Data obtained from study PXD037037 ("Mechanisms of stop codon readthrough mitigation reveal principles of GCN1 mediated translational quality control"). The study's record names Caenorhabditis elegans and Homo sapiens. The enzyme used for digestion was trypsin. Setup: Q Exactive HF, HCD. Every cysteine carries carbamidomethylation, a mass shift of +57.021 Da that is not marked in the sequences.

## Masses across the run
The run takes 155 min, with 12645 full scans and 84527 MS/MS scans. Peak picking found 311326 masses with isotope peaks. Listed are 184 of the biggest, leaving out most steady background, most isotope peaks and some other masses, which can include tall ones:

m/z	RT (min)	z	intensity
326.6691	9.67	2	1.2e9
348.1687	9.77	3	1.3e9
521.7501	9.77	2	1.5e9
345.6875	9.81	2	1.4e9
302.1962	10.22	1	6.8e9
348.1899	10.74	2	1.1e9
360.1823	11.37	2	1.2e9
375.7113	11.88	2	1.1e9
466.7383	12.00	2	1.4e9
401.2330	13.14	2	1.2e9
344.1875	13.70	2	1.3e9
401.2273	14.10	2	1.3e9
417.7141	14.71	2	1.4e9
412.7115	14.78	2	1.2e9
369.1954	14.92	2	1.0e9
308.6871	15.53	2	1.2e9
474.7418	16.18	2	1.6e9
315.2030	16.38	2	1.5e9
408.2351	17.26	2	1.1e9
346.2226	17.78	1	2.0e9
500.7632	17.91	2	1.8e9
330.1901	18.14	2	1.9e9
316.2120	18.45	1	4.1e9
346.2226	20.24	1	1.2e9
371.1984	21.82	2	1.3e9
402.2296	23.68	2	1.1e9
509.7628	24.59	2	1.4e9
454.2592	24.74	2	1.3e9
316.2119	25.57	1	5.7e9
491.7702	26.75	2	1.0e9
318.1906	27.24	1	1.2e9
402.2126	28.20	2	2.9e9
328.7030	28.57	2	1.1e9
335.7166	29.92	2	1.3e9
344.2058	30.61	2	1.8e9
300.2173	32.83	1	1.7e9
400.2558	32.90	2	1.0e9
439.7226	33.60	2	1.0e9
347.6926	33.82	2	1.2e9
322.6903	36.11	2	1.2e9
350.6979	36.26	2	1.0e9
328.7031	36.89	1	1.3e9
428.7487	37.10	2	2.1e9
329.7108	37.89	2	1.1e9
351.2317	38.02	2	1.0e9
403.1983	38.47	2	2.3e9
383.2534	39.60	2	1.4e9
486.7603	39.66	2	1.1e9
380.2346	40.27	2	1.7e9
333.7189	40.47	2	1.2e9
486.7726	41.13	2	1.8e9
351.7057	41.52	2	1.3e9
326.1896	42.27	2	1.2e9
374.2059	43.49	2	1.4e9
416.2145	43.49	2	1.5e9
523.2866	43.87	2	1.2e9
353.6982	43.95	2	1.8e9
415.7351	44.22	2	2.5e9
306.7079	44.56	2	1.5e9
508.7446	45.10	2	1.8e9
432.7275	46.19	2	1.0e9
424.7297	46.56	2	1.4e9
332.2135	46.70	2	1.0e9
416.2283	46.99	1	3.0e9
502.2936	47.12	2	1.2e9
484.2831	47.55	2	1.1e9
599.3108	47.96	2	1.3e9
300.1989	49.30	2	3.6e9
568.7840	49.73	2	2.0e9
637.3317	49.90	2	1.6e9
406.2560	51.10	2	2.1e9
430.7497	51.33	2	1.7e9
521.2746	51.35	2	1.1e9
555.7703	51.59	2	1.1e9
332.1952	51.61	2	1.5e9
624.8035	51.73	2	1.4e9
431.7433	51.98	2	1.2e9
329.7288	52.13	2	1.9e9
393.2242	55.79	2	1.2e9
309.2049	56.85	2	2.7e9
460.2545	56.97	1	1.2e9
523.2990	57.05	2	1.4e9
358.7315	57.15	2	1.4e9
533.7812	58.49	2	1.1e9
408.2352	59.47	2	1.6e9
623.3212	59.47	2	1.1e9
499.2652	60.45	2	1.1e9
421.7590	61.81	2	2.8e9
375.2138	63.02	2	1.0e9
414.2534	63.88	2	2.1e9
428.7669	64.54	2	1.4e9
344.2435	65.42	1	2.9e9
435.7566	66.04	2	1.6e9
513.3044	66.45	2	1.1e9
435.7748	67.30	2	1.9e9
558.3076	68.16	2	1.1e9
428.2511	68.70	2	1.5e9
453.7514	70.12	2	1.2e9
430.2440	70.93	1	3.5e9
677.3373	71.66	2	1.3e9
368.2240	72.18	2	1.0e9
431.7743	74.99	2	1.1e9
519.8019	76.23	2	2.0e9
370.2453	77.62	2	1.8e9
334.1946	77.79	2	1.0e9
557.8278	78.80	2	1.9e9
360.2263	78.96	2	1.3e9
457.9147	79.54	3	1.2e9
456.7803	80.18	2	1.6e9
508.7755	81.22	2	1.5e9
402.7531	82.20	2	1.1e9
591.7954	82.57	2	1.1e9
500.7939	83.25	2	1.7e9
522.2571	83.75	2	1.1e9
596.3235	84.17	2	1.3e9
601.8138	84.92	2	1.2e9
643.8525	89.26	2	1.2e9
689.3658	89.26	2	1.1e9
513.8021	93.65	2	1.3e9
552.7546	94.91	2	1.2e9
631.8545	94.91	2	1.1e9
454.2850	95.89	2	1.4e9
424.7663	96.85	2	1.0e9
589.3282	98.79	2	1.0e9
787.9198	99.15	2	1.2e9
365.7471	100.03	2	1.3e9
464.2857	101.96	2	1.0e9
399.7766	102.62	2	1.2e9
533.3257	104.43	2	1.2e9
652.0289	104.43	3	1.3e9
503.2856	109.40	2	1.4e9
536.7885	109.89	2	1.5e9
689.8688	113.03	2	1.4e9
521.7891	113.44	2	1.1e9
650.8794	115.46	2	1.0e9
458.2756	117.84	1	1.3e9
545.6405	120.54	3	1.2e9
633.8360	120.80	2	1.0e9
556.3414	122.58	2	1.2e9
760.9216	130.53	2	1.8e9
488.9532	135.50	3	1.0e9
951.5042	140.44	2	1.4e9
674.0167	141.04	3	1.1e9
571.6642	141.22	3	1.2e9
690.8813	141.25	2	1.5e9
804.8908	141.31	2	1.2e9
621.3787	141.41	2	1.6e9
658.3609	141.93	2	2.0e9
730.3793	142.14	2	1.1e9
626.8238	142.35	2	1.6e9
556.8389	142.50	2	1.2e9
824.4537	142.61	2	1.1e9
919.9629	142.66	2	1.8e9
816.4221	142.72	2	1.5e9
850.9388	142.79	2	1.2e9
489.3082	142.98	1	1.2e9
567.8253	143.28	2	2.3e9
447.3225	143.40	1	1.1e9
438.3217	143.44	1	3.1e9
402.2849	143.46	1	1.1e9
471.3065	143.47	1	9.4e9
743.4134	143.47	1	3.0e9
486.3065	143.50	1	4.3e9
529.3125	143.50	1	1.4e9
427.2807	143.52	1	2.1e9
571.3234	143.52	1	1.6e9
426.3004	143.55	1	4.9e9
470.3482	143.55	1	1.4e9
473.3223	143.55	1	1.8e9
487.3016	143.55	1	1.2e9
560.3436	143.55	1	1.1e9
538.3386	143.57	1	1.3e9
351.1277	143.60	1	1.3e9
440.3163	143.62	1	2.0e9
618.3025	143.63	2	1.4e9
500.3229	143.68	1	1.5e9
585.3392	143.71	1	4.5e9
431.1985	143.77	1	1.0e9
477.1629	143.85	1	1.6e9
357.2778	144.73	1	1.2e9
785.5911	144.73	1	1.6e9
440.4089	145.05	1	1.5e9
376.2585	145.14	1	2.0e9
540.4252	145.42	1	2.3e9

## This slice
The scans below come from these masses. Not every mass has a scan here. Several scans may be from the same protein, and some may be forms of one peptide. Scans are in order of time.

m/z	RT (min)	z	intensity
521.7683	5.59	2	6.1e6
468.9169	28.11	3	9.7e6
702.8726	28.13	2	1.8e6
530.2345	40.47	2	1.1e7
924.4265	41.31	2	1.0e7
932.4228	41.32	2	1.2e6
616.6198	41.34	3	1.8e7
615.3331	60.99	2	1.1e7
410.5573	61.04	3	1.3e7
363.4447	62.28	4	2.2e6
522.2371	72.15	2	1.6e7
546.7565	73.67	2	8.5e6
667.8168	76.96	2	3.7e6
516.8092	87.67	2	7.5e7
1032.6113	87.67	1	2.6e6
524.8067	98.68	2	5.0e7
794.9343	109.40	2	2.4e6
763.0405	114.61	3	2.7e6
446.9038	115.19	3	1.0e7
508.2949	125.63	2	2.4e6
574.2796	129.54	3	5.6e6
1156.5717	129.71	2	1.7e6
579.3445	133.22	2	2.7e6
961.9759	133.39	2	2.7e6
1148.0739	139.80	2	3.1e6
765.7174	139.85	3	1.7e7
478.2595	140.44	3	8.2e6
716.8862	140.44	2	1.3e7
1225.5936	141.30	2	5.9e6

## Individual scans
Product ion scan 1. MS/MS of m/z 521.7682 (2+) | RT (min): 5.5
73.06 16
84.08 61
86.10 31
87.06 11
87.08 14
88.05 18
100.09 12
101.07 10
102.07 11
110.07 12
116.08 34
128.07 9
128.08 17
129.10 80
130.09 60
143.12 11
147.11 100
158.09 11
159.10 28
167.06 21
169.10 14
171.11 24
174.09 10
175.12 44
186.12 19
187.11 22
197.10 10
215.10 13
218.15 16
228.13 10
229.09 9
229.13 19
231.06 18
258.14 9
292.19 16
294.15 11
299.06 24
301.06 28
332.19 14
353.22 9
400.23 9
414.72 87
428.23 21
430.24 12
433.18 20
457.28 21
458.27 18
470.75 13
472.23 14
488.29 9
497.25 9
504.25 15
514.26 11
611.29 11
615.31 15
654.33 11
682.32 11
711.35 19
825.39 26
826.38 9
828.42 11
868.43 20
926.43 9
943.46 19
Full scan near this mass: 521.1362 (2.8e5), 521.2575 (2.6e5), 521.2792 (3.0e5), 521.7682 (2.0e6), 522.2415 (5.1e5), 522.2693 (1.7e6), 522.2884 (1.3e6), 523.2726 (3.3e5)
Proposed sequence: VDGRPGENAK (99%)
From: Pyruvate carboxylase 1 (pyc-1, O17732)
Peaks accounted for: {"y1": 147.11, "y8^2+": 414.72, "y1-H2O": 129.10, "K-NH3 immonium": 84.08, "y1-NH3": 130.09, "b8": 825.39, "a2": 187.11, "b4": 428.23, "y9": 943.46, "b7": 711.35, "y2": 218.15, "y6": 615.31, "y3": 332.19, "y9^2+": 472.23, "b2": 215.10, "N immonium": 87.06, "a4": 400.23, "y9-NH3": 926.43}

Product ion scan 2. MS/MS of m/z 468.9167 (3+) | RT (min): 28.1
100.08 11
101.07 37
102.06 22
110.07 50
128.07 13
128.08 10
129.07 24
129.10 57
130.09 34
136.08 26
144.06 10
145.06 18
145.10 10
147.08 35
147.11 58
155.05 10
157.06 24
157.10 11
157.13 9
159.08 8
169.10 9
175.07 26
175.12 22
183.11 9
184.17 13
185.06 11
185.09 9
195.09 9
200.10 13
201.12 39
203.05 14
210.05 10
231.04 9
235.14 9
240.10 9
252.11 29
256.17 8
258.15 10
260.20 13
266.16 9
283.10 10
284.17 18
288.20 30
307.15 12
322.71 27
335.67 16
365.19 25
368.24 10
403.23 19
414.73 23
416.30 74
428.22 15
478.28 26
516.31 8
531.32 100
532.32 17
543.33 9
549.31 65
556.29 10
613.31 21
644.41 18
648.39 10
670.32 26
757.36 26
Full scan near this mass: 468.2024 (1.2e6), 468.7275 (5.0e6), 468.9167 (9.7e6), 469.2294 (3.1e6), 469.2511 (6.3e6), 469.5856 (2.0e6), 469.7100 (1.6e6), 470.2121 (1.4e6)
Proposed sequence: HNLIAVSGGGASGHK (99%)
From: Probable calcium-binding mitochondrial carrier K02F3.2 (K02F3.2, Q21153)
Peaks accounted for: {"b5": 549.31, "y1": 147.11, "y1-H2O": 129.10, "H immonium": 110.07, "y1-NH3": 130.09, "b2": 252.11, "y8": 670.32, "y9": 757.36, "b4": 478.28, "b3": 365.19, "y7": 613.31, "y2": 284.17, "y8^2+": 335.67, "y4": 428.22, "y7^2+": 307.15, "y6": 556.29, "b6": 648.39, "int(AVS)": 258.15, "y2-H2O": 266.16}

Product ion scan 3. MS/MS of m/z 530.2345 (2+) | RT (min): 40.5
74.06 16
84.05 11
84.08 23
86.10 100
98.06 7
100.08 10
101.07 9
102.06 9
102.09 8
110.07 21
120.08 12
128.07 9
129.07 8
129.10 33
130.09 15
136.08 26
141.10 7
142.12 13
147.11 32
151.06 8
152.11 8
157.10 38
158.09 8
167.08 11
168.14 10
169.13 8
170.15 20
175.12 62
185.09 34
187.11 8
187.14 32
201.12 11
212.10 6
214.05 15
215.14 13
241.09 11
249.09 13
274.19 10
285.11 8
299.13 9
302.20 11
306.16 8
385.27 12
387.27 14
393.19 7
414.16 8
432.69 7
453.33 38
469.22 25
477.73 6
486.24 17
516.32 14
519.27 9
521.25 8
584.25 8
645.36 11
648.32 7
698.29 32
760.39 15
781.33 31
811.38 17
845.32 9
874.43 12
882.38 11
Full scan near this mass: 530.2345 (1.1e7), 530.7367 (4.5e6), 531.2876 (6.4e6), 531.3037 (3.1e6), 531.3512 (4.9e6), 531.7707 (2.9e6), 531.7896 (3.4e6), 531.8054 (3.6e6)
Proposed sequence: LTM(+15.99)NDYMR (99%)
From: Probable calcium-binding mitochondrial carrier K02F3.2 (K02F3.2, Q21153)
Peaks accounted for: {"L/I immonium": 86.10, "y1": 175.12, "a2": 187.14, "y5": 698.29, "y6-CH4SO": 781.33, "Y immonium": 136.08, "y3": 469.22, "T immonium": 74.06, "b2": 215.14, "y7-CH4SO": 882.38, "y6": 845.32, "y1-NH3": 158.09, "y2": 306.16, "y6-H2O^2+": 414.16, "y4": 584.25}

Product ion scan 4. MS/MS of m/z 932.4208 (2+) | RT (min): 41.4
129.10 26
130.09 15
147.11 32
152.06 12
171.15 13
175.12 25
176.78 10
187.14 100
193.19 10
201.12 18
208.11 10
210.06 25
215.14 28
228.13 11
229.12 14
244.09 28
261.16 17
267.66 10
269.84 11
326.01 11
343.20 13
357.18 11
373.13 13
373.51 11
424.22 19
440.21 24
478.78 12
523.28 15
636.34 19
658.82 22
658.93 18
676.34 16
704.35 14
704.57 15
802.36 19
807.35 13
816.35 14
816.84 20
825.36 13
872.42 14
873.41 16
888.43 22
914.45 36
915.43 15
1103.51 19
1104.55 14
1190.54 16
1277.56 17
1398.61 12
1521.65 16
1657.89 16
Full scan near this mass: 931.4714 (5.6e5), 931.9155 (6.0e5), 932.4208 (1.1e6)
Proposed sequence: TIQDESSTNPDH(+15.99)VGGYK (70%)
From: Probable calcium-binding mitochondrial carrier K02F3.2 (K02F3.2, Q21153), if the peptide is right
Peaks accounted for: {"a2": 187.14, "y1": 147.11, "b2": 215.14, "int(QD)": 244.09, "y1-H2O": 129.10, "b4-H2O": 440.21, "y8": 888.43, "y15-NH3^2+": 816.84, "y4": 424.22, "y10": 1103.51, "y12": 1277.56, "y6": 676.34, "y14": 1521.65, "y11": 1190.54, "y5": 523.28, "y1-NH3": 130.09, "y15-H2O^2+": 816.35, "int(QDE)": 373.13, "y15^2+": 825.36, "b3": 343.20, "int(IQD)": 357.18}

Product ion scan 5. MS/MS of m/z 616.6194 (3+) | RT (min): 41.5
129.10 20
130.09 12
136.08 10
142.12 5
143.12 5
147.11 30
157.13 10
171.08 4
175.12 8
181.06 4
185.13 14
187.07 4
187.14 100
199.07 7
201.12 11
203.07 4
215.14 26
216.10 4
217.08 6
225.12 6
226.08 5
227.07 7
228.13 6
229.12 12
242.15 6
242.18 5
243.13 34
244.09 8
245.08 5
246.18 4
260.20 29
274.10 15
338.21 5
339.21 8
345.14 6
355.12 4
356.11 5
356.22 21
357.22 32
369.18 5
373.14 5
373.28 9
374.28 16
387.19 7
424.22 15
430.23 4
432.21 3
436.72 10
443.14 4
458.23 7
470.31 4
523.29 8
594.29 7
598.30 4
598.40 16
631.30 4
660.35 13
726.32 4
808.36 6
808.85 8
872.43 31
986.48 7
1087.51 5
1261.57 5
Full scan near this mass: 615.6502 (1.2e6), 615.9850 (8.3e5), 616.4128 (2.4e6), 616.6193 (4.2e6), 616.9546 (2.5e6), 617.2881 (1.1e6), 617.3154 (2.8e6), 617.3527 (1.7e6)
Proposed sequence: TIQDESSTNPDHVGGYK (99%)
From: Probable calcium-binding mitochondrial carrier K02F3.2 (K02F3.2, Q21153)
Peaks accounted for: {"a2": 187.14, "y8": 872.43, "y1": 147.11, "b2": 215.14, "y1-H2O": 129.10, "y4": 424.22, "y6": 660.35, "y1-NH3": 130.09, "y8^2+": 436.72, "Y immonium": 136.08, "y5": 523.29, "int(QD)": 244.09, "y15-NH3^2+": 808.85, "y9": 986.48, "int(DE-H2O)": 227.07, "b4": 458.23, "int(ES-H2O)": 199.07, "int(IQ)": 242.15, "int(ES)": 217.08, "y15-H2O^2+": 808.36, "int(DE)": 245.08, "int(QDE)": 373.14, "y12": 1261.57, "y10": 1087.51, "int(TN)": 216.10, "a4": 430.23, "y12^2+": 631.30, "int(QDE-H2O)": 355.12}

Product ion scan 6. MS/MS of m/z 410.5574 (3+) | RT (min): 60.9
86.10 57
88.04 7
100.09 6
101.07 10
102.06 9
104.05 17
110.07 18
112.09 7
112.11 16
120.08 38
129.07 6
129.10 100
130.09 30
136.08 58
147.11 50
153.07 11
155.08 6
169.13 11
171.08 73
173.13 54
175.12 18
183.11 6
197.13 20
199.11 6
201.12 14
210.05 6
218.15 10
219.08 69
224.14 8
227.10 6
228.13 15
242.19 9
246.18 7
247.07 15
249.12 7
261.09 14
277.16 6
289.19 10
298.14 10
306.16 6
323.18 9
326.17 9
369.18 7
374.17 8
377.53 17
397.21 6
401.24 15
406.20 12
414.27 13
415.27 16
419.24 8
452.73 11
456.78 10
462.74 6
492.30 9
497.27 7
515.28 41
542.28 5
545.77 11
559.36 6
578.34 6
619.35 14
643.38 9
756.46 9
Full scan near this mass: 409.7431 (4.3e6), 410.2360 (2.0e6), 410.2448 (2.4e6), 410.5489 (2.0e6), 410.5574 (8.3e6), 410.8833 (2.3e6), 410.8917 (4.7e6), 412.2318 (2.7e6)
Proposed sequence: DMAGVLKPEAAK (99%)
From: Pyruvate carboxylase 1 (pyc-1, O17732)
Peaks accounted for: {"y1-H2O": 129.10, "a2": 219.08, "L/I immonium": 86.10, "y1": 147.11, "y5": 515.28, "y1-NH3": 130.09, "M immonium": 104.05, "b2": 247.07, "int(AGV)": 228.13, "y2-NH3": 201.12, "y3": 289.19, "y2": 218.15, "int(PEA)": 298.14, "y9^2+": 456.78, "y10^2+": 492.30, "y6": 643.38, "E immonium": 102.06, "y7": 756.46, "int(PEAA)": 369.18, "y5-H2O": 497.27, "a1": 88.04, "b11^2+": 542.28}

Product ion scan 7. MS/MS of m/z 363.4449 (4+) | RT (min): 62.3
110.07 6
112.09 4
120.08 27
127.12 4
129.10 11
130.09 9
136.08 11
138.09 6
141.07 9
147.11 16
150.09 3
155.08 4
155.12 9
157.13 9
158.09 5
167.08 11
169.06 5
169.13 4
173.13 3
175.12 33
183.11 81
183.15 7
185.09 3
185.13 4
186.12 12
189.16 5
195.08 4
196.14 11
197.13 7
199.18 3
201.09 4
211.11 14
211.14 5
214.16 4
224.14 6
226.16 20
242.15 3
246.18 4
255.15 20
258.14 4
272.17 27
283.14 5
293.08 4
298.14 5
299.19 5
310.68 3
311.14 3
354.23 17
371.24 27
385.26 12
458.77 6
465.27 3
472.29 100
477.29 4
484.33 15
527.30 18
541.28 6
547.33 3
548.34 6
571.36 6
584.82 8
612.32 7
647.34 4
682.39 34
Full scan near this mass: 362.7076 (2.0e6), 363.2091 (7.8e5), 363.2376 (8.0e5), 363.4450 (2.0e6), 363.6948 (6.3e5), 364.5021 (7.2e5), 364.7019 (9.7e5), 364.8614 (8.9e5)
Proposed sequence: ANPDHLRPIFDR (90%)
From: Probable calcium-binding mitochondrial carrier K02F3.2 (K02F3.2, Q21153)
Peaks accounted for: {"y1": 175.12, "F immonium": 120.08, "a3": 255.15, "y8^2+": 527.30, "y9^2+": 584.82, "H immonium": 110.07, "y7^2+": 458.77, "a2": 158.09, "b2-NH3": 169.06, "R-NH3 immonium": 112.09}

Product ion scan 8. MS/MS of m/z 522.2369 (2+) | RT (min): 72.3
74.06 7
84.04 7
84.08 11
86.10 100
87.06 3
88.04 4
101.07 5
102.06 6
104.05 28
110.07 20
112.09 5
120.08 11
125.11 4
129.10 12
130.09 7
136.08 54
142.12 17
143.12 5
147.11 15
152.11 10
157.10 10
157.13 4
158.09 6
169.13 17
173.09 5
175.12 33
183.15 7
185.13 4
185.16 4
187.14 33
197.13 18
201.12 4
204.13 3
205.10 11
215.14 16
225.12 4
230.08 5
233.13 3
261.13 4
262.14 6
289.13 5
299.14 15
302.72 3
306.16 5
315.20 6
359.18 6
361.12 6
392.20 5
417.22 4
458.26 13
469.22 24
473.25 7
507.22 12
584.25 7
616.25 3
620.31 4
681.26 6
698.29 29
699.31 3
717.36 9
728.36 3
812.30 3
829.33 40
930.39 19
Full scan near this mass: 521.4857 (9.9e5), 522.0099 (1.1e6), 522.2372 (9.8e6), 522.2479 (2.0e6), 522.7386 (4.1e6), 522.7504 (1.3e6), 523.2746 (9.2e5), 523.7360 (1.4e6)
Compared with scan 3, the neutral mass is about 16.00 Da lighter. Recurring here: scan 3's b2, y1, y2, y3, y4 and y5. Moved by the same mass: that scan's y6 to 829.33.
Proposed sequence: LTMNDYMR (99%)
From: Probable calcium-binding mitochondrial carrier K02F3.2 (K02F3.2, Q21153)
Peaks accounted for: {"L/I immonium": 86.10, "Y immonium": 136.08, "y6": 829.33, "a2": 187.14, "y1": 175.12, "y5": 698.29, "M immonium": 104.05, "y3": 469.22, "y7": 930.39, "b2-H2O": 197.13, "b2": 215.14, "T immonium": 74.06, "y4": 584.25, "y5-NH3": 681.26, "int(MND)": 361.12, "y1-NH3": 158.09, "y2-NH3": 289.13, "R-NH3 immonium": 112.09, "int(ND)": 230.08, "y2": 306.16, "D immonium": 88.04, "N immonium": 87.06, "y6-NH3": 812.30}

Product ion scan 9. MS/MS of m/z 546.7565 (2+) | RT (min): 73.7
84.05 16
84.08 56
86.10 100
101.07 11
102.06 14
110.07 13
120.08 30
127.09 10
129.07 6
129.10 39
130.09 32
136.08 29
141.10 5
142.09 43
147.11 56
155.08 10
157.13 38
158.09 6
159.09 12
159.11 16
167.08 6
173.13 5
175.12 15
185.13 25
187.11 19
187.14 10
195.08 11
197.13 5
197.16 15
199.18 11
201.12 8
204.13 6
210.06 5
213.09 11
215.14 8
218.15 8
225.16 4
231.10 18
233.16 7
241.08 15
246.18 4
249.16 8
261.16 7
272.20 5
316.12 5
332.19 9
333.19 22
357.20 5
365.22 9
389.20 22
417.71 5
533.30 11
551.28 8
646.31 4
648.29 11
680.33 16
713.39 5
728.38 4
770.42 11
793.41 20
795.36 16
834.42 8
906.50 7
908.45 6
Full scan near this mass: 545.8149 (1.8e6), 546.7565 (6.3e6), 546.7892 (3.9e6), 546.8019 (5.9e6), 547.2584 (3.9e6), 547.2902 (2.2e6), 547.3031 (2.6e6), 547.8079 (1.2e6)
Proposed sequence: EEGPM(+15.99)SLWK (99%)
From: Probable calcium-binding mitochondrial carrier K02F3.2 (K02F3.2, Q21153)
Peaks accounted for: {"L/I immonium": 86.10, "y1": 147.11, "K-NH3 immonium": 84.08, "y1-H2O": 129.10, "y1-NH3": 130.09, "y2": 333.19, "y6^2+": 389.20, "a2": 231.10, "y5": 680.33, "E-H2O immonium": 84.05, "b2-H2O": 241.08, "a1": 102.06, "W immonium": 159.09, "y7-CH4SO": 770.42, "y7": 834.42, "y7^2+": 417.71, "y6-CH4SO^2+": 357.20, "b3": 316.12}

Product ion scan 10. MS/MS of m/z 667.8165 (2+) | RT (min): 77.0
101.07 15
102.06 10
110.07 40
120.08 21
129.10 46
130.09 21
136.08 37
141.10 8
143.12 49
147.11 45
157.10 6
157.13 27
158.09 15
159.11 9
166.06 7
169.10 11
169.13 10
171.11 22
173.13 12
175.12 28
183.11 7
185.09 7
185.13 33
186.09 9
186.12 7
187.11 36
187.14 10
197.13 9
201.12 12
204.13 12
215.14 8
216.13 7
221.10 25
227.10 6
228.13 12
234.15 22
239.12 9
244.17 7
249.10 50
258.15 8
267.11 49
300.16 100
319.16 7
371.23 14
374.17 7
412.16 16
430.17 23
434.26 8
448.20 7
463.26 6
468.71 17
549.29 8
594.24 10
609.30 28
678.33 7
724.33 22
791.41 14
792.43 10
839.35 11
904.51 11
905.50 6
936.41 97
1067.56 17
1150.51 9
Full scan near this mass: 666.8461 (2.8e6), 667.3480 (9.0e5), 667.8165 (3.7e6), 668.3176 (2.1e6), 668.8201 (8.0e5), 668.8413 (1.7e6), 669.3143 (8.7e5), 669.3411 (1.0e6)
Proposed sequence: LADVPDDGETFR (99%)
From: Cystatin domain-containing protein (C39B5.5, C2BR91)
Peaks accounted for: {"b3": 300.16, "y8": 936.41, "b2": 185.13, "y5": 609.30, "y1": 175.12, "a2": 157.13, "y6": 724.33, "F immonium": 120.08, "y8^2+": 468.71, "y1-NH3": 158.09, "y7": 839.35, "E immonium": 102.06, "y10": 1150.51}
Further peaks fit a co-eluting peptide: EHYLLEDSLSK (2+), giving y1 147.11, y2 234.15, b2 267.11, b3 430.17, y4 434.26, y5 549.29, y6 678.33, y7 791.41, y9 1067.56

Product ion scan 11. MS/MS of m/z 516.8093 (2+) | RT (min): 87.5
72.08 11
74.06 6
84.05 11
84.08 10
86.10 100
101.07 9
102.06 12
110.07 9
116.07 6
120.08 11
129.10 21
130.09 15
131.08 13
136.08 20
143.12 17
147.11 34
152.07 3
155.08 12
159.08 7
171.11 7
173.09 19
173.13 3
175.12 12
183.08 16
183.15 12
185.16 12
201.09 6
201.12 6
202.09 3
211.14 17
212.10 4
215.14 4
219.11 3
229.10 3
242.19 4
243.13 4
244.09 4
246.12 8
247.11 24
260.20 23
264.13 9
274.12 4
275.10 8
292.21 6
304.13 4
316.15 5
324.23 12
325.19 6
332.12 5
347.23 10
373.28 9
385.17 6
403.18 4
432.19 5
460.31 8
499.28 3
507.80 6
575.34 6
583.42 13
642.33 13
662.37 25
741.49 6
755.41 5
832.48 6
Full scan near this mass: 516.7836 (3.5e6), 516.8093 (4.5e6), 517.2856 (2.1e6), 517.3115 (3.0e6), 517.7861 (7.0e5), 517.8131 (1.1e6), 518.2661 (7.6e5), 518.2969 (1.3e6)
Proposed sequence: QYGTPIILK (99%)
From: Pyruvate carboxylase 1 (pyc-1, O17732)
Peaks accounted for: {"L/I immonium": 86.10, "y1": 147.11, "y2": 260.20, "y1-H2O": 129.10, "Y immonium": 136.08, "int(PI)": 211.14, "y1-NH3": 130.09, "int(GT-CO)": 131.08, "y5": 583.42, "b6-H2O": 642.33, "int(PI-CO)": 183.15, "int(PII)": 324.23, "Q-NH3 immonium": 84.05, "K-NH3 immonium": 84.08, "a2": 264.13, "a1": 101.07, "y3": 373.28, "b2-NH3": 275.10, "int(GT)": 159.08, "T immonium": 74.06, "prec-H2O^2+": 507.80, "y5^2+": 292.21, "y7": 741.49, "b7-H2O": 755.41, "b4-H2O": 432.19, "b3-NH3": 332.12, "b2-H2O": 274.12, "y2-H2O": 242.19}

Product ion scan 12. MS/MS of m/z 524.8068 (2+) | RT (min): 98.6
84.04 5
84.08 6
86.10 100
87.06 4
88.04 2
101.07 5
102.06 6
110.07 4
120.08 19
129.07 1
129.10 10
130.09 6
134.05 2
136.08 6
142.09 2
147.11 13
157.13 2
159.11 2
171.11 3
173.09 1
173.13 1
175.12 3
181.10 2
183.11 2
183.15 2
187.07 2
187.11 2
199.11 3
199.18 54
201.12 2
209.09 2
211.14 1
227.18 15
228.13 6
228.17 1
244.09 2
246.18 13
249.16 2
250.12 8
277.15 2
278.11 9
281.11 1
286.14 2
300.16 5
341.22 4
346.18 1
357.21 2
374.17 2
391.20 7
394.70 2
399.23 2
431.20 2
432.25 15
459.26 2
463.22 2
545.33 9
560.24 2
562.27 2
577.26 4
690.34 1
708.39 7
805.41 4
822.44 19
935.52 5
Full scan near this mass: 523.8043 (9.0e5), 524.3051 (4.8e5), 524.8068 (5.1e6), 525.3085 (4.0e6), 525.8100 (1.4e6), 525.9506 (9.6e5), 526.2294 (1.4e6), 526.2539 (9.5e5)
Proposed sequence: LLNYLGEVK (99%)
From: Pyruvate carboxylase 1 (pyc-1, O17732)
Peaks accounted for: {"L/I immonium": 86.10, "a2": 199.18, "y7": 822.44, "b2": 227.18, "y4": 432.25, "y1": 147.11, "y2": 246.18, "y1-H2O": 129.10, "y5": 545.33, "int(NY)": 278.11, "int(NY-CO)": 250.12, "y6": 708.39, "int(LNY)": 391.20, "Y immonium": 136.08, "E immonium": 102.06, "K-NH3 immonium": 84.08, "y1-NH3": 130.09, "int(LN)": 228.13, "int(LGE)": 300.16, "y8": 935.52, "E-H2O immonium": 84.04, "b3": 341.22, "y7-NH3": 805.41, "N immonium": 87.06, "int(LG)": 171.11, "int(GE)": 187.07, "int(YL-CO)": 249.16, "int(GEV)": 286.14, "int(YL)": 277.15, "y3-H2O": 357.21, "int(YLGE)": 463.22, "int(LGEV)": 399.23, "y8-H2O^2+": 459.26, "y2-H2O": 228.17}

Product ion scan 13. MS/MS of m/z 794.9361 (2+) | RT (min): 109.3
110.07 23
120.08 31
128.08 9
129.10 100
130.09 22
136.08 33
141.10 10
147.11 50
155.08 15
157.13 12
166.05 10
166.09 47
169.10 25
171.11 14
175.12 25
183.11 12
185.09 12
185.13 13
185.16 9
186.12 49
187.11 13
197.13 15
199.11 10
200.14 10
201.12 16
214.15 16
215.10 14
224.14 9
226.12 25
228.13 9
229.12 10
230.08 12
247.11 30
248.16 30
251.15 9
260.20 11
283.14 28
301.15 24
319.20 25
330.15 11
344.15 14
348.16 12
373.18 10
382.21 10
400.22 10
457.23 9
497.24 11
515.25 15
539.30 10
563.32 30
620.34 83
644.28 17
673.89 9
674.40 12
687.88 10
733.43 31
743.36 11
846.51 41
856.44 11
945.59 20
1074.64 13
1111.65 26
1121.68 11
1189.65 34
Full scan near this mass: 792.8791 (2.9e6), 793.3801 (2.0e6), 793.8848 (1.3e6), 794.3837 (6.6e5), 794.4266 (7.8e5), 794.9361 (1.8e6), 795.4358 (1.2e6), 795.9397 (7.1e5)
Proposed sequence: VM(+15.99)TEPQNSLLAQLK with an M+1 precursor (50%)
From: ATP-dependent Clp protease ATP-binding subunit clpX-like, mitochondrial (CELE_D2030.2, P90788), if the peptide is right
Peaks accounted for: {"y1-H2O": 129.10, "y1": 147.11, "b2": 247.11, "y10": 1111.65, "y1-NH3": 130.09, "b2-CH4SO": 183.11, "b3": 348.16, "b3-H2O": 330.15, "y2": 260.20}

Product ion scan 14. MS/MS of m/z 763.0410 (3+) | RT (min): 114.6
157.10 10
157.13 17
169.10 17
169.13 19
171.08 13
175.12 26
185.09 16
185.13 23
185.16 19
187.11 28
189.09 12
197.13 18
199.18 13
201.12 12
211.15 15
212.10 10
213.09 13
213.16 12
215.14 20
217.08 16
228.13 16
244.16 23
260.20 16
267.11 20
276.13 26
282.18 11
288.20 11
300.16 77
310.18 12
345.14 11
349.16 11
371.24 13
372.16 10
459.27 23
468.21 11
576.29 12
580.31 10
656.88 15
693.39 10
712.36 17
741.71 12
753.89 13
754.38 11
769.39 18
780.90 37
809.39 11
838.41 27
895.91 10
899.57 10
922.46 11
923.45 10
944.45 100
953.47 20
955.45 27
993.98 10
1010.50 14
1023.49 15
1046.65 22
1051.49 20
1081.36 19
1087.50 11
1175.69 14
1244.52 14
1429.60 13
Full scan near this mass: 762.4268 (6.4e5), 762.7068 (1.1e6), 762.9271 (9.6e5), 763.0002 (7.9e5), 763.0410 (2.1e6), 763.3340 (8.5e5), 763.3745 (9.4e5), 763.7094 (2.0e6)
Proposed sequence: LADVPDDGETFREGPLDINGR with an M+1 precursor (90%)
From: Cystatin domain-containing protein (C39B5.5, C2BR91)
Peaks accounted for: {"y17^2+": 944.45, "b3": 300.16, "y14^2+": 780.90, "y15^2+": 838.41, "y1": 175.12, "y4": 459.27, "b2": 185.13, "y19^2+": 1051.49, "y9-NH3": 953.47, "a2": 157.13, "y18^2+": 993.98, "y16^2+": 895.91}

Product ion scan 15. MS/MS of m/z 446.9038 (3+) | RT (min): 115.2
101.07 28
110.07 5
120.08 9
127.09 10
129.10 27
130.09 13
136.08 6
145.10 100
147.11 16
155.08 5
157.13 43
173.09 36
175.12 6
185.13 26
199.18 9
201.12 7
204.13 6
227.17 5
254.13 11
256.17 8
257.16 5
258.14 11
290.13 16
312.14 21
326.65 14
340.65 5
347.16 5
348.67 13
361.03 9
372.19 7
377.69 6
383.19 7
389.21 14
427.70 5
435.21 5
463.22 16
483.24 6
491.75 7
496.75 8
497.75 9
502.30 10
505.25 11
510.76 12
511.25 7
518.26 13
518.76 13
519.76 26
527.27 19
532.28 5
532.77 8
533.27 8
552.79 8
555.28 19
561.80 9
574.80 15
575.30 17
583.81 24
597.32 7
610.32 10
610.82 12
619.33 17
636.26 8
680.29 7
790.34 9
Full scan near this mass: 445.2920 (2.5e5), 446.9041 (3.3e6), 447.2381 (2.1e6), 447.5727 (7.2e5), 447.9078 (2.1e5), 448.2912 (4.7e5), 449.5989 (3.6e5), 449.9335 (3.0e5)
Proposed sequence: none found

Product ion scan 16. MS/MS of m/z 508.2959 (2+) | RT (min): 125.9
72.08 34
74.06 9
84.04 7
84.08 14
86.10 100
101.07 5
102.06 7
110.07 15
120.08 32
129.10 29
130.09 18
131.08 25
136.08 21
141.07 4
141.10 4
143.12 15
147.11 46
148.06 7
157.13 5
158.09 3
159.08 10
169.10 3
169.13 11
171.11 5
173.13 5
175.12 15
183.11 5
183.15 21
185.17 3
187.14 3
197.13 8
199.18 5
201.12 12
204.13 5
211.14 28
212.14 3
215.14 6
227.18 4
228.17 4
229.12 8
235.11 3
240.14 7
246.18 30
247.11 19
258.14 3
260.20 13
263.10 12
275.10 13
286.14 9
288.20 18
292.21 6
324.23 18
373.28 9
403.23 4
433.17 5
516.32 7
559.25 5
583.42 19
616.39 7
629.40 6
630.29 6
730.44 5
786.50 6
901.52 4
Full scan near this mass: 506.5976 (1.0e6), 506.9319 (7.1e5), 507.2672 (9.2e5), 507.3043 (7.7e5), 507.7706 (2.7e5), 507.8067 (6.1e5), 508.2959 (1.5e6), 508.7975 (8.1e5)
Compared with scan 11, this peptide measures about 17.03 Da lighter. The peaks in common include that scan's y1, y2, y3, y5 and y5^2+.
Proposed sequence: (-17.03)-QYGTPIILK (99%)
From: Pyruvate carboxylase 1 (pyc-1, O17732)
Peaks accounted for: {"L/I immonium": 86.10, "y1": 147.11, "y1-H2O": 129.10, "Y immonium": 136.08, "y5": 583.42, "a2": 247.11, "y1-NH3": 130.09, "int(PII)": 324.23, "K-NH3 immonium": 84.08, "y2": 260.20, "b2": 275.10, "T immonium": 74.06, "y3": 373.28, "a1": 84.04, "y5^2+": 292.21, "Q immonium": 101.07, "b4": 433.17}

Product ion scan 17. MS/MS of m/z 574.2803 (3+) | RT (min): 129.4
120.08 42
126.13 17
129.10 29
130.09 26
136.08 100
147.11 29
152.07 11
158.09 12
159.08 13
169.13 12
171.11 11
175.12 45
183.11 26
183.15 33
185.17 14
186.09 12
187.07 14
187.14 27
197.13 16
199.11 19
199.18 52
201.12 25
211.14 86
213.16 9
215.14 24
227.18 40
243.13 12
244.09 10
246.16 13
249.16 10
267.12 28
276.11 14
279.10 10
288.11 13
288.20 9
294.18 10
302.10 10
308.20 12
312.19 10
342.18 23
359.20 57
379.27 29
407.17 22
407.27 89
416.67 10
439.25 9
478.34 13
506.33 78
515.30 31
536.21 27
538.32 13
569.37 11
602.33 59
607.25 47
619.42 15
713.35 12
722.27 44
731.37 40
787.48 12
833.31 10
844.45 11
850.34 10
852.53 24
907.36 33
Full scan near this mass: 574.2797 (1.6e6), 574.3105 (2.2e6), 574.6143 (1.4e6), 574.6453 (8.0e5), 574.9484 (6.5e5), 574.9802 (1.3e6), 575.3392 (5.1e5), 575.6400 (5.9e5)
Proposed sequence: unidentified

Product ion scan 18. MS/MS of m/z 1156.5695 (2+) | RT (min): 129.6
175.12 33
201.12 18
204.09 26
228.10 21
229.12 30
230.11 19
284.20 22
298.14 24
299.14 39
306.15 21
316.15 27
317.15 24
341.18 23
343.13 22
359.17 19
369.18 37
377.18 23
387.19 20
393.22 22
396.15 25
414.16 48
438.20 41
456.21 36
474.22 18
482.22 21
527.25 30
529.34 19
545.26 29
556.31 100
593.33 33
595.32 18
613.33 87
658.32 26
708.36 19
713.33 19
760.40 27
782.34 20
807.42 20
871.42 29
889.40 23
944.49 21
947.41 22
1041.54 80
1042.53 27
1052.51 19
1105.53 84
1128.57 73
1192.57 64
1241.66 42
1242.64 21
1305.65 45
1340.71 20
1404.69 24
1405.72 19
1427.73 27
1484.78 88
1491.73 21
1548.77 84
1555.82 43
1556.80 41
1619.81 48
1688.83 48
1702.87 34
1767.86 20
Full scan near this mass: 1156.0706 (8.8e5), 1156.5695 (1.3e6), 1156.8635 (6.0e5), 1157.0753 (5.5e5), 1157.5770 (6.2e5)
Proposed sequence: LDSASAFAGSVISPHYDSLM(+15.99)VK with an M+1 precursor (99%)
From: Pyruvate carboxylase 1 (pyc-1, O17732)
Peaks accounted for: {"y14-CH4SO": 1484.78, "y9": 1105.53, "y14": 1548.77, "y9-CH4SO": 1041.54, "y10-CH4SO": 1128.57, "y10": 1192.57, "y15": 1619.81, "y11": 1305.65, "b4-H2O": 369.18, "b5-H2O": 456.21, "y16-CH4SO": 1702.87, "y5": 593.33, "b2": 229.12, "b6-H2O": 527.25, "b6": 545.26, "y7": 871.42, "b3": 316.15, "b3-H2O": 298.14, "int(SASA)": 317.15, "b10-H2O": 889.40, "y3": 393.22, "int(SAF)": 306.15, "y13": 1491.73, "y12-CH4SO": 1340.71, "b4": 387.19, "y7-CH4SO": 807.42, "y6": 708.36, "int(ASA)": 230.11, "a2": 201.12, "b5": 474.22}

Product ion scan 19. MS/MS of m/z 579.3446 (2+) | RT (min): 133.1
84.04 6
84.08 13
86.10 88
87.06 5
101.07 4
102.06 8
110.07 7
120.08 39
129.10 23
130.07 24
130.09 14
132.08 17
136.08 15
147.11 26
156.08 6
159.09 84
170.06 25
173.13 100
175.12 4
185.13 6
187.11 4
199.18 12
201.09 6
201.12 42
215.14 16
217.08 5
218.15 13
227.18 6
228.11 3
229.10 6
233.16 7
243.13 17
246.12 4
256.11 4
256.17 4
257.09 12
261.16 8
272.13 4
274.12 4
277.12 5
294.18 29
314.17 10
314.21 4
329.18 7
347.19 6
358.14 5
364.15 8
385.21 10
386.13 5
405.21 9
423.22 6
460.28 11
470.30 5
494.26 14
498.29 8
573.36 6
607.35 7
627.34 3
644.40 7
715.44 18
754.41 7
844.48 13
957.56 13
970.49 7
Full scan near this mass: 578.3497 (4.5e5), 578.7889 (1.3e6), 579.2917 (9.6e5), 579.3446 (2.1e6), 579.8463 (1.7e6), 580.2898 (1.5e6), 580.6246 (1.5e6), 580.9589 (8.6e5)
Proposed sequence: SILEAALLEAK (99%)
From: ATP-dependent Clp protease ATP-binding subunit clpX-like, mitochondrial (CELE_D2030.2, P90788)
Peaks accounted for: {"a2": 173.13, "L/I immonium": 86.10, "b2": 201.12, "y1": 147.11, "y1-H2O": 129.10, "y7": 715.44, "int(LE)": 243.13, "int(LE-CO)": 215.14, "y1-NH3": 130.09, "K-NH3 immonium": 84.08, "y9": 957.56, "y8": 844.48, "y2": 218.15, "int(IL-CO)": 199.18, "y4": 460.28, "int(LEA)": 314.17, "int(LEAA)": 385.21, "E immonium": 102.06, "y6": 644.40, "y3-H2O": 329.18, "int(AL)": 185.13, "y3": 347.19, "int(IL)": 227.18, "E-H2O immonium": 84.04, "int(EA)": 201.09, "y5": 573.36, "b3": 314.21, "int(EAA)": 272.13, "int(AAL)": 256.17}
Further peaks fit a co-eluting peptide: WSEFLAEFK (2+), giving b2 274.12, y2 294.18, y3 423.22, y4 494.26, y5 607.35, y6 754.41, y8 970.49

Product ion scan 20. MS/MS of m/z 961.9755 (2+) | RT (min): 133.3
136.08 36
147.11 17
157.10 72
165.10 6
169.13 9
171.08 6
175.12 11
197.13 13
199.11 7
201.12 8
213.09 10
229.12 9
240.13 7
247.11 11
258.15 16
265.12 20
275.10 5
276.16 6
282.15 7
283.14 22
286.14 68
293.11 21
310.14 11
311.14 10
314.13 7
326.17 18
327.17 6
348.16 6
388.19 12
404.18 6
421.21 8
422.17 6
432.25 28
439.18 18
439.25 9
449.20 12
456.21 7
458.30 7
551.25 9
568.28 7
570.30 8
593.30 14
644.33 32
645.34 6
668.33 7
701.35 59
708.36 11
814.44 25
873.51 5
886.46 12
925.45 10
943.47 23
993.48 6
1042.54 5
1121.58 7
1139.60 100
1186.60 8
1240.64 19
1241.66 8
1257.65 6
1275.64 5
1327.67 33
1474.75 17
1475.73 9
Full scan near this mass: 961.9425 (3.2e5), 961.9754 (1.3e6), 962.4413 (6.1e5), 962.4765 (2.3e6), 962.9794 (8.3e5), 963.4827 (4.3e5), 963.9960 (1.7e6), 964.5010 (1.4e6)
Proposed sequence: GVEYFSTPVELGPN(+0.98)GVEK (98%)
From: Malate dehydrogenase, mitochondrial (mdh-2, O02640)
Peaks accounted for: {"y11": 1139.60, "b2": 157.10, "b3": 286.14, "y7": 701.35, "Y immonium": 136.08, "y13": 1327.67, "y6": 644.33, "y4": 432.25, "y8": 814.44, "y9": 943.47, "int(YF-CO)": 283.14, "int(EY)": 293.11, "int(EY-CO)": 265.12, "y12": 1240.64, "int(PVE)": 326.17, "y1": 147.11, "y14": 1474.75, "a3": 258.15, "int(PV)": 197.13, "b4": 449.20, "int(PN(+0.98))": 213.09, "int(YF)": 311.14, "y9-H2O": 925.45, "int(VE)": 229.12, "int(PV-CO)": 169.13, "int(PVEL)": 439.25, "y11^2+": 570.30, "int(VE-CO)": 201.12, "a4": 421.21, "int(TP)": 199.11, "y11-H2O": 1121.58, "y2": 276.16, "int(EY-H2O)": 275.10, "y10": 1042.54}

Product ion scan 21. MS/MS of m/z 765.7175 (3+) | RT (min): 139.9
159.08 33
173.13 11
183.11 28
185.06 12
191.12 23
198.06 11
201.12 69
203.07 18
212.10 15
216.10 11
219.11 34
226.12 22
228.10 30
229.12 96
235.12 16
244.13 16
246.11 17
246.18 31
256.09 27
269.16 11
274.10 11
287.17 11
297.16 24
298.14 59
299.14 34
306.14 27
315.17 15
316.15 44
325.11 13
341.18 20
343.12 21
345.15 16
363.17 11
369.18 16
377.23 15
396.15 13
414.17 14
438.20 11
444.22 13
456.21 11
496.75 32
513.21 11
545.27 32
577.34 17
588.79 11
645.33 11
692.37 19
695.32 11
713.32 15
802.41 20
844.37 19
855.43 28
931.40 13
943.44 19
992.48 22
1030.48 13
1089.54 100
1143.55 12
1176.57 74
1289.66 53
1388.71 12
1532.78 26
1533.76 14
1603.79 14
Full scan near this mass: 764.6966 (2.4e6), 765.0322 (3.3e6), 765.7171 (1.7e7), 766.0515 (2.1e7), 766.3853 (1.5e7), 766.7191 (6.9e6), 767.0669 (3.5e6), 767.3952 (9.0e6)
Proposed sequence: LDSASAFAGSVISPHYDSLMVK (99%)
From: Pyruvate carboxylase 1 (pyc-1, O17732)
Peaks accounted for: {"y9": 1089.54, "b2": 229.12, "y10": 1176.57, "a2": 201.12, "b3-H2O": 298.14, "y11": 1289.66, "b3": 316.15, "int(AF)": 219.11, "int(SA)": 159.08, "y9^2+": 545.27, "y8^2+": 496.75, "y2": 246.18, "int(SAS-H2O)": 228.10, "y7": 855.43, "int(SAF)": 306.14, "int(DSA-H2O)": 256.09, "y14": 1532.78, "int(AF-CO)": 191.12, "int(GSV-H2O)": 226.12, "y8": 992.48, "y15^2+": 802.41, "y6": 692.37, "int(DS)": 203.07, "int(SAS)": 246.11, "y5": 577.34, "int(PH)": 235.12, "b4-H2O": 369.18, "int(GSV)": 244.13, "int(AGSV)": 315.17, "y3": 377.23, "int(PHYDSL)": 713.32, "b16": 1603.79, "int(DS-H2O)": 185.06, "y10^2+": 588.79, "b5-H2O": 456.21, "int(AGS)": 216.10, "int(FAGS)": 363.17, "int(DSA)": 274.10, "y11^2+": 645.33, "int(PHYD)": 513.21}

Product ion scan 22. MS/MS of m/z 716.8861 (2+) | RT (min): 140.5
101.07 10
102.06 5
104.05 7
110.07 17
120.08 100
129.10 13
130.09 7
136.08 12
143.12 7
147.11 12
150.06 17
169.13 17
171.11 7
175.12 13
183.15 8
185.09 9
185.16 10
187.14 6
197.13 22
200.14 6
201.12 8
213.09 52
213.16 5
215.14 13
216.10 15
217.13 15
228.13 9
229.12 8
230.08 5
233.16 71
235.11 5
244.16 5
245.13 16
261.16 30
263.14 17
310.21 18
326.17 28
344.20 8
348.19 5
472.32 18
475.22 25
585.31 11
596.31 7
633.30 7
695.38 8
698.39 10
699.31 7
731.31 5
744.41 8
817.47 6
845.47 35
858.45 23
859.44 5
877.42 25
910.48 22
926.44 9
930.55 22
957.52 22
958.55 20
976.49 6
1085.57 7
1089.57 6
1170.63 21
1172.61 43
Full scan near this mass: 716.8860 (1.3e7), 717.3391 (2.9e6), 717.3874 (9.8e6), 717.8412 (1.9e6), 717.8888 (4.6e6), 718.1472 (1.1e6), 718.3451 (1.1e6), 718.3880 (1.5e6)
Proposed sequence: FPVLVPFHSFDK (99%)
From: ATP-dependent Clp protease ATP-binding subunit clpX-like, mitochondrial (CELE_D2030.2, P90788)
Peaks accounted for: {"F immonium": 120.08, "y7": 877.42, "y10-H2O": 1170.63, "int(PVL)": 310.21, "H immonium": 110.07, "b2": 245.13, "a2": 217.13, "y1-H2O": 129.10, "y1": 147.11, "b3": 344.20, "y5": 633.30, "y1-NH3": 130.09, "y8": 976.49, "y9": 1089.57, "int(PFHSFD)": 731.31}

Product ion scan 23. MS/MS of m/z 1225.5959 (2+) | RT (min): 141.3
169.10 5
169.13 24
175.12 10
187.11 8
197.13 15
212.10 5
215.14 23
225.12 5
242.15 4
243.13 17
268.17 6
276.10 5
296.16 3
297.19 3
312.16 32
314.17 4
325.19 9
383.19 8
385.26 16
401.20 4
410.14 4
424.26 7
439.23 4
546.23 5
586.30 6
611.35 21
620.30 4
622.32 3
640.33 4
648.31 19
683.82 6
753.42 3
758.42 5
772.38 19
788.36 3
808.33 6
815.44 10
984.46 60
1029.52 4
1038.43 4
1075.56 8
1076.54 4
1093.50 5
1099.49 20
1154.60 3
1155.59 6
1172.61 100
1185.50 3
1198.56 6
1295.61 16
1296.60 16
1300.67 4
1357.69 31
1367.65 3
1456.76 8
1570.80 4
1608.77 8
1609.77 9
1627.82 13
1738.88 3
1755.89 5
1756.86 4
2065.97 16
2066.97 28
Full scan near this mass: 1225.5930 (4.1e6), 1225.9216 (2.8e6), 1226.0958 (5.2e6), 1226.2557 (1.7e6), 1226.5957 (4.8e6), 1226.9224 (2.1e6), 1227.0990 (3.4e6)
Proposed sequence: SVVDFM(+15.99)QGNVGQPPYGFPEPLR (99%)
From: Pyruvate carboxylase 1 (pyc-1, O17732)
Peaks accounted for: {"y10": 1172.61, "y12": 1357.69, "y5": 611.35, "y3": 385.26, "y15": 1627.82, "y7": 815.44, "y1": 175.12, "b4-H2O": 383.19, "y13": 1456.76, "b2": 187.11, "y9": 1075.56, "y10-NH3": 1155.59, "b3-H2O": 268.17, "y16": 1755.89, "b2-H2O": 169.10, "b10": 1093.50, "y6": 758.42, "int(M(+15.99)Q)": 276.10, "b4": 401.20, "y14": 1570.80, "int(VVD)": 314.17, "int(DFM(+15.99))": 410.14, "y11": 1300.67, "y10-H2O": 1154.60}

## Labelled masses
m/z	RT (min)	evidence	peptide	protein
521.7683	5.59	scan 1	VDGRPGENAK	pyc-1
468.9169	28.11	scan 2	HNLIAVSGGGASGHK	K02F3.2
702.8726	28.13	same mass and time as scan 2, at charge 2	HNLIAVSGGGASGHK	K02F3.2
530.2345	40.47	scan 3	LTM(+15.99)NDYMR	K02F3.2
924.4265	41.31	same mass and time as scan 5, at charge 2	TIQDESSTNPDHVGGYK	K02F3.2
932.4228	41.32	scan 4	TIQDESSTNPDH(+15.99)VGGYK (uncertain)	K02F3.2, if the peptide is right
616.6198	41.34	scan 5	TIQDESSTNPDHVGGYK	K02F3.2
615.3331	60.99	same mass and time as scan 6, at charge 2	DMAGVLKPEAAK	pyc-1
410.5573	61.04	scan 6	DMAGVLKPEAAK	pyc-1
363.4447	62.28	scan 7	ANPDHLRPIFDR	K02F3.2
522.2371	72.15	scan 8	LTMNDYMR	K02F3.2
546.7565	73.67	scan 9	EEGPM(+15.99)SLWK	K02F3.2
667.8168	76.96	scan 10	LADVPDDGETFR	C39B5.5
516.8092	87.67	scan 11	QYGTPIILK	pyc-1
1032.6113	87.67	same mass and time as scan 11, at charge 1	QYGTPIILK	pyc-1
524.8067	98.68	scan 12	LLNYLGEVK	pyc-1
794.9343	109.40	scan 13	VM(+15.99)TEPQNSLLAQLK with an M+1 precursor (uncertain)	ATP-dependent Clp protease ATP-binding subunit clpX-like, mitochondrial (P90788), if the peptide is right
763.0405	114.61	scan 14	LADVPDDGETFREGPLDINGR with an M+1 precursor	C39B5.5
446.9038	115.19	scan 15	unlabelled	-
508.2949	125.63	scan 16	(-17.03)-QYGTPIILK	pyc-1
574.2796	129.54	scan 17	unlabelled	-
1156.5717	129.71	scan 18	LDSASAFAGSVISPHYDSLM(+15.99)VK with an M+1 precursor	pyc-1
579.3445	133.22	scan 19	SILEAALLEAK	ATP-dependent Clp protease ATP-binding subunit clpX-like, mitochondrial (P90788)
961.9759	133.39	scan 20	GVEYFSTPVELGPN(+0.98)GVEK	mdh-2
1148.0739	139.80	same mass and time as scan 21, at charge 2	LDSASAFAGSVISPHYDSLMVK	pyc-1
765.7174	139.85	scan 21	LDSASAFAGSVISPHYDSLMVK	pyc-1
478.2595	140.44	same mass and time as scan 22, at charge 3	FPVLVPFHSFDK	ATP-dependent Clp protease ATP-binding subunit clpX-like, mitochondrial (P90788)
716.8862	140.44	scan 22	FPVLVPFHSFDK	ATP-dependent Clp protease ATP-binding subunit clpX-like, mitochondrial (P90788)
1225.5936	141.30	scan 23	SVVDFM(+15.99)QGNVGQPPYGFPEPLR	pyc-1

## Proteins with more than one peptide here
- Scans 1, 6, 11, 12, 16, 18, 21 and 23: 6 peptides of Pyruvate carboxylase 1 (pyc-1, O17732). These scans cover residues 181-189, 402-423, 495-503, 738-749, 939-960 and 970-979 of its 1175 residues.
- Scans 2, 3, 5, 7, 8 and 9: 5 peptides of Probable calcium-binding mitochondrial carrier K02F3.2 (K02F3.2, Q21153). These scans cover residues 52-63, 241-255, 459-466, 622-630 and 676-692 of its 716 residues. Scan 4 may belong here too.
- Scans 10 and 14: 2 peptides of Cystatin domain-containing protein (C39B5.5, C2BR91). These scans cover residues 65-85 of its 200 residues.
- Scans 19 and 22: 2 peptides of ATP-dependent Clp protease ATP-binding subunit clpX-like, mitochondrial (CELE_D2030.2, P90788). These scans cover residues 462-473 and 528-538 of its 586 residues. Scan 13 may belong here too.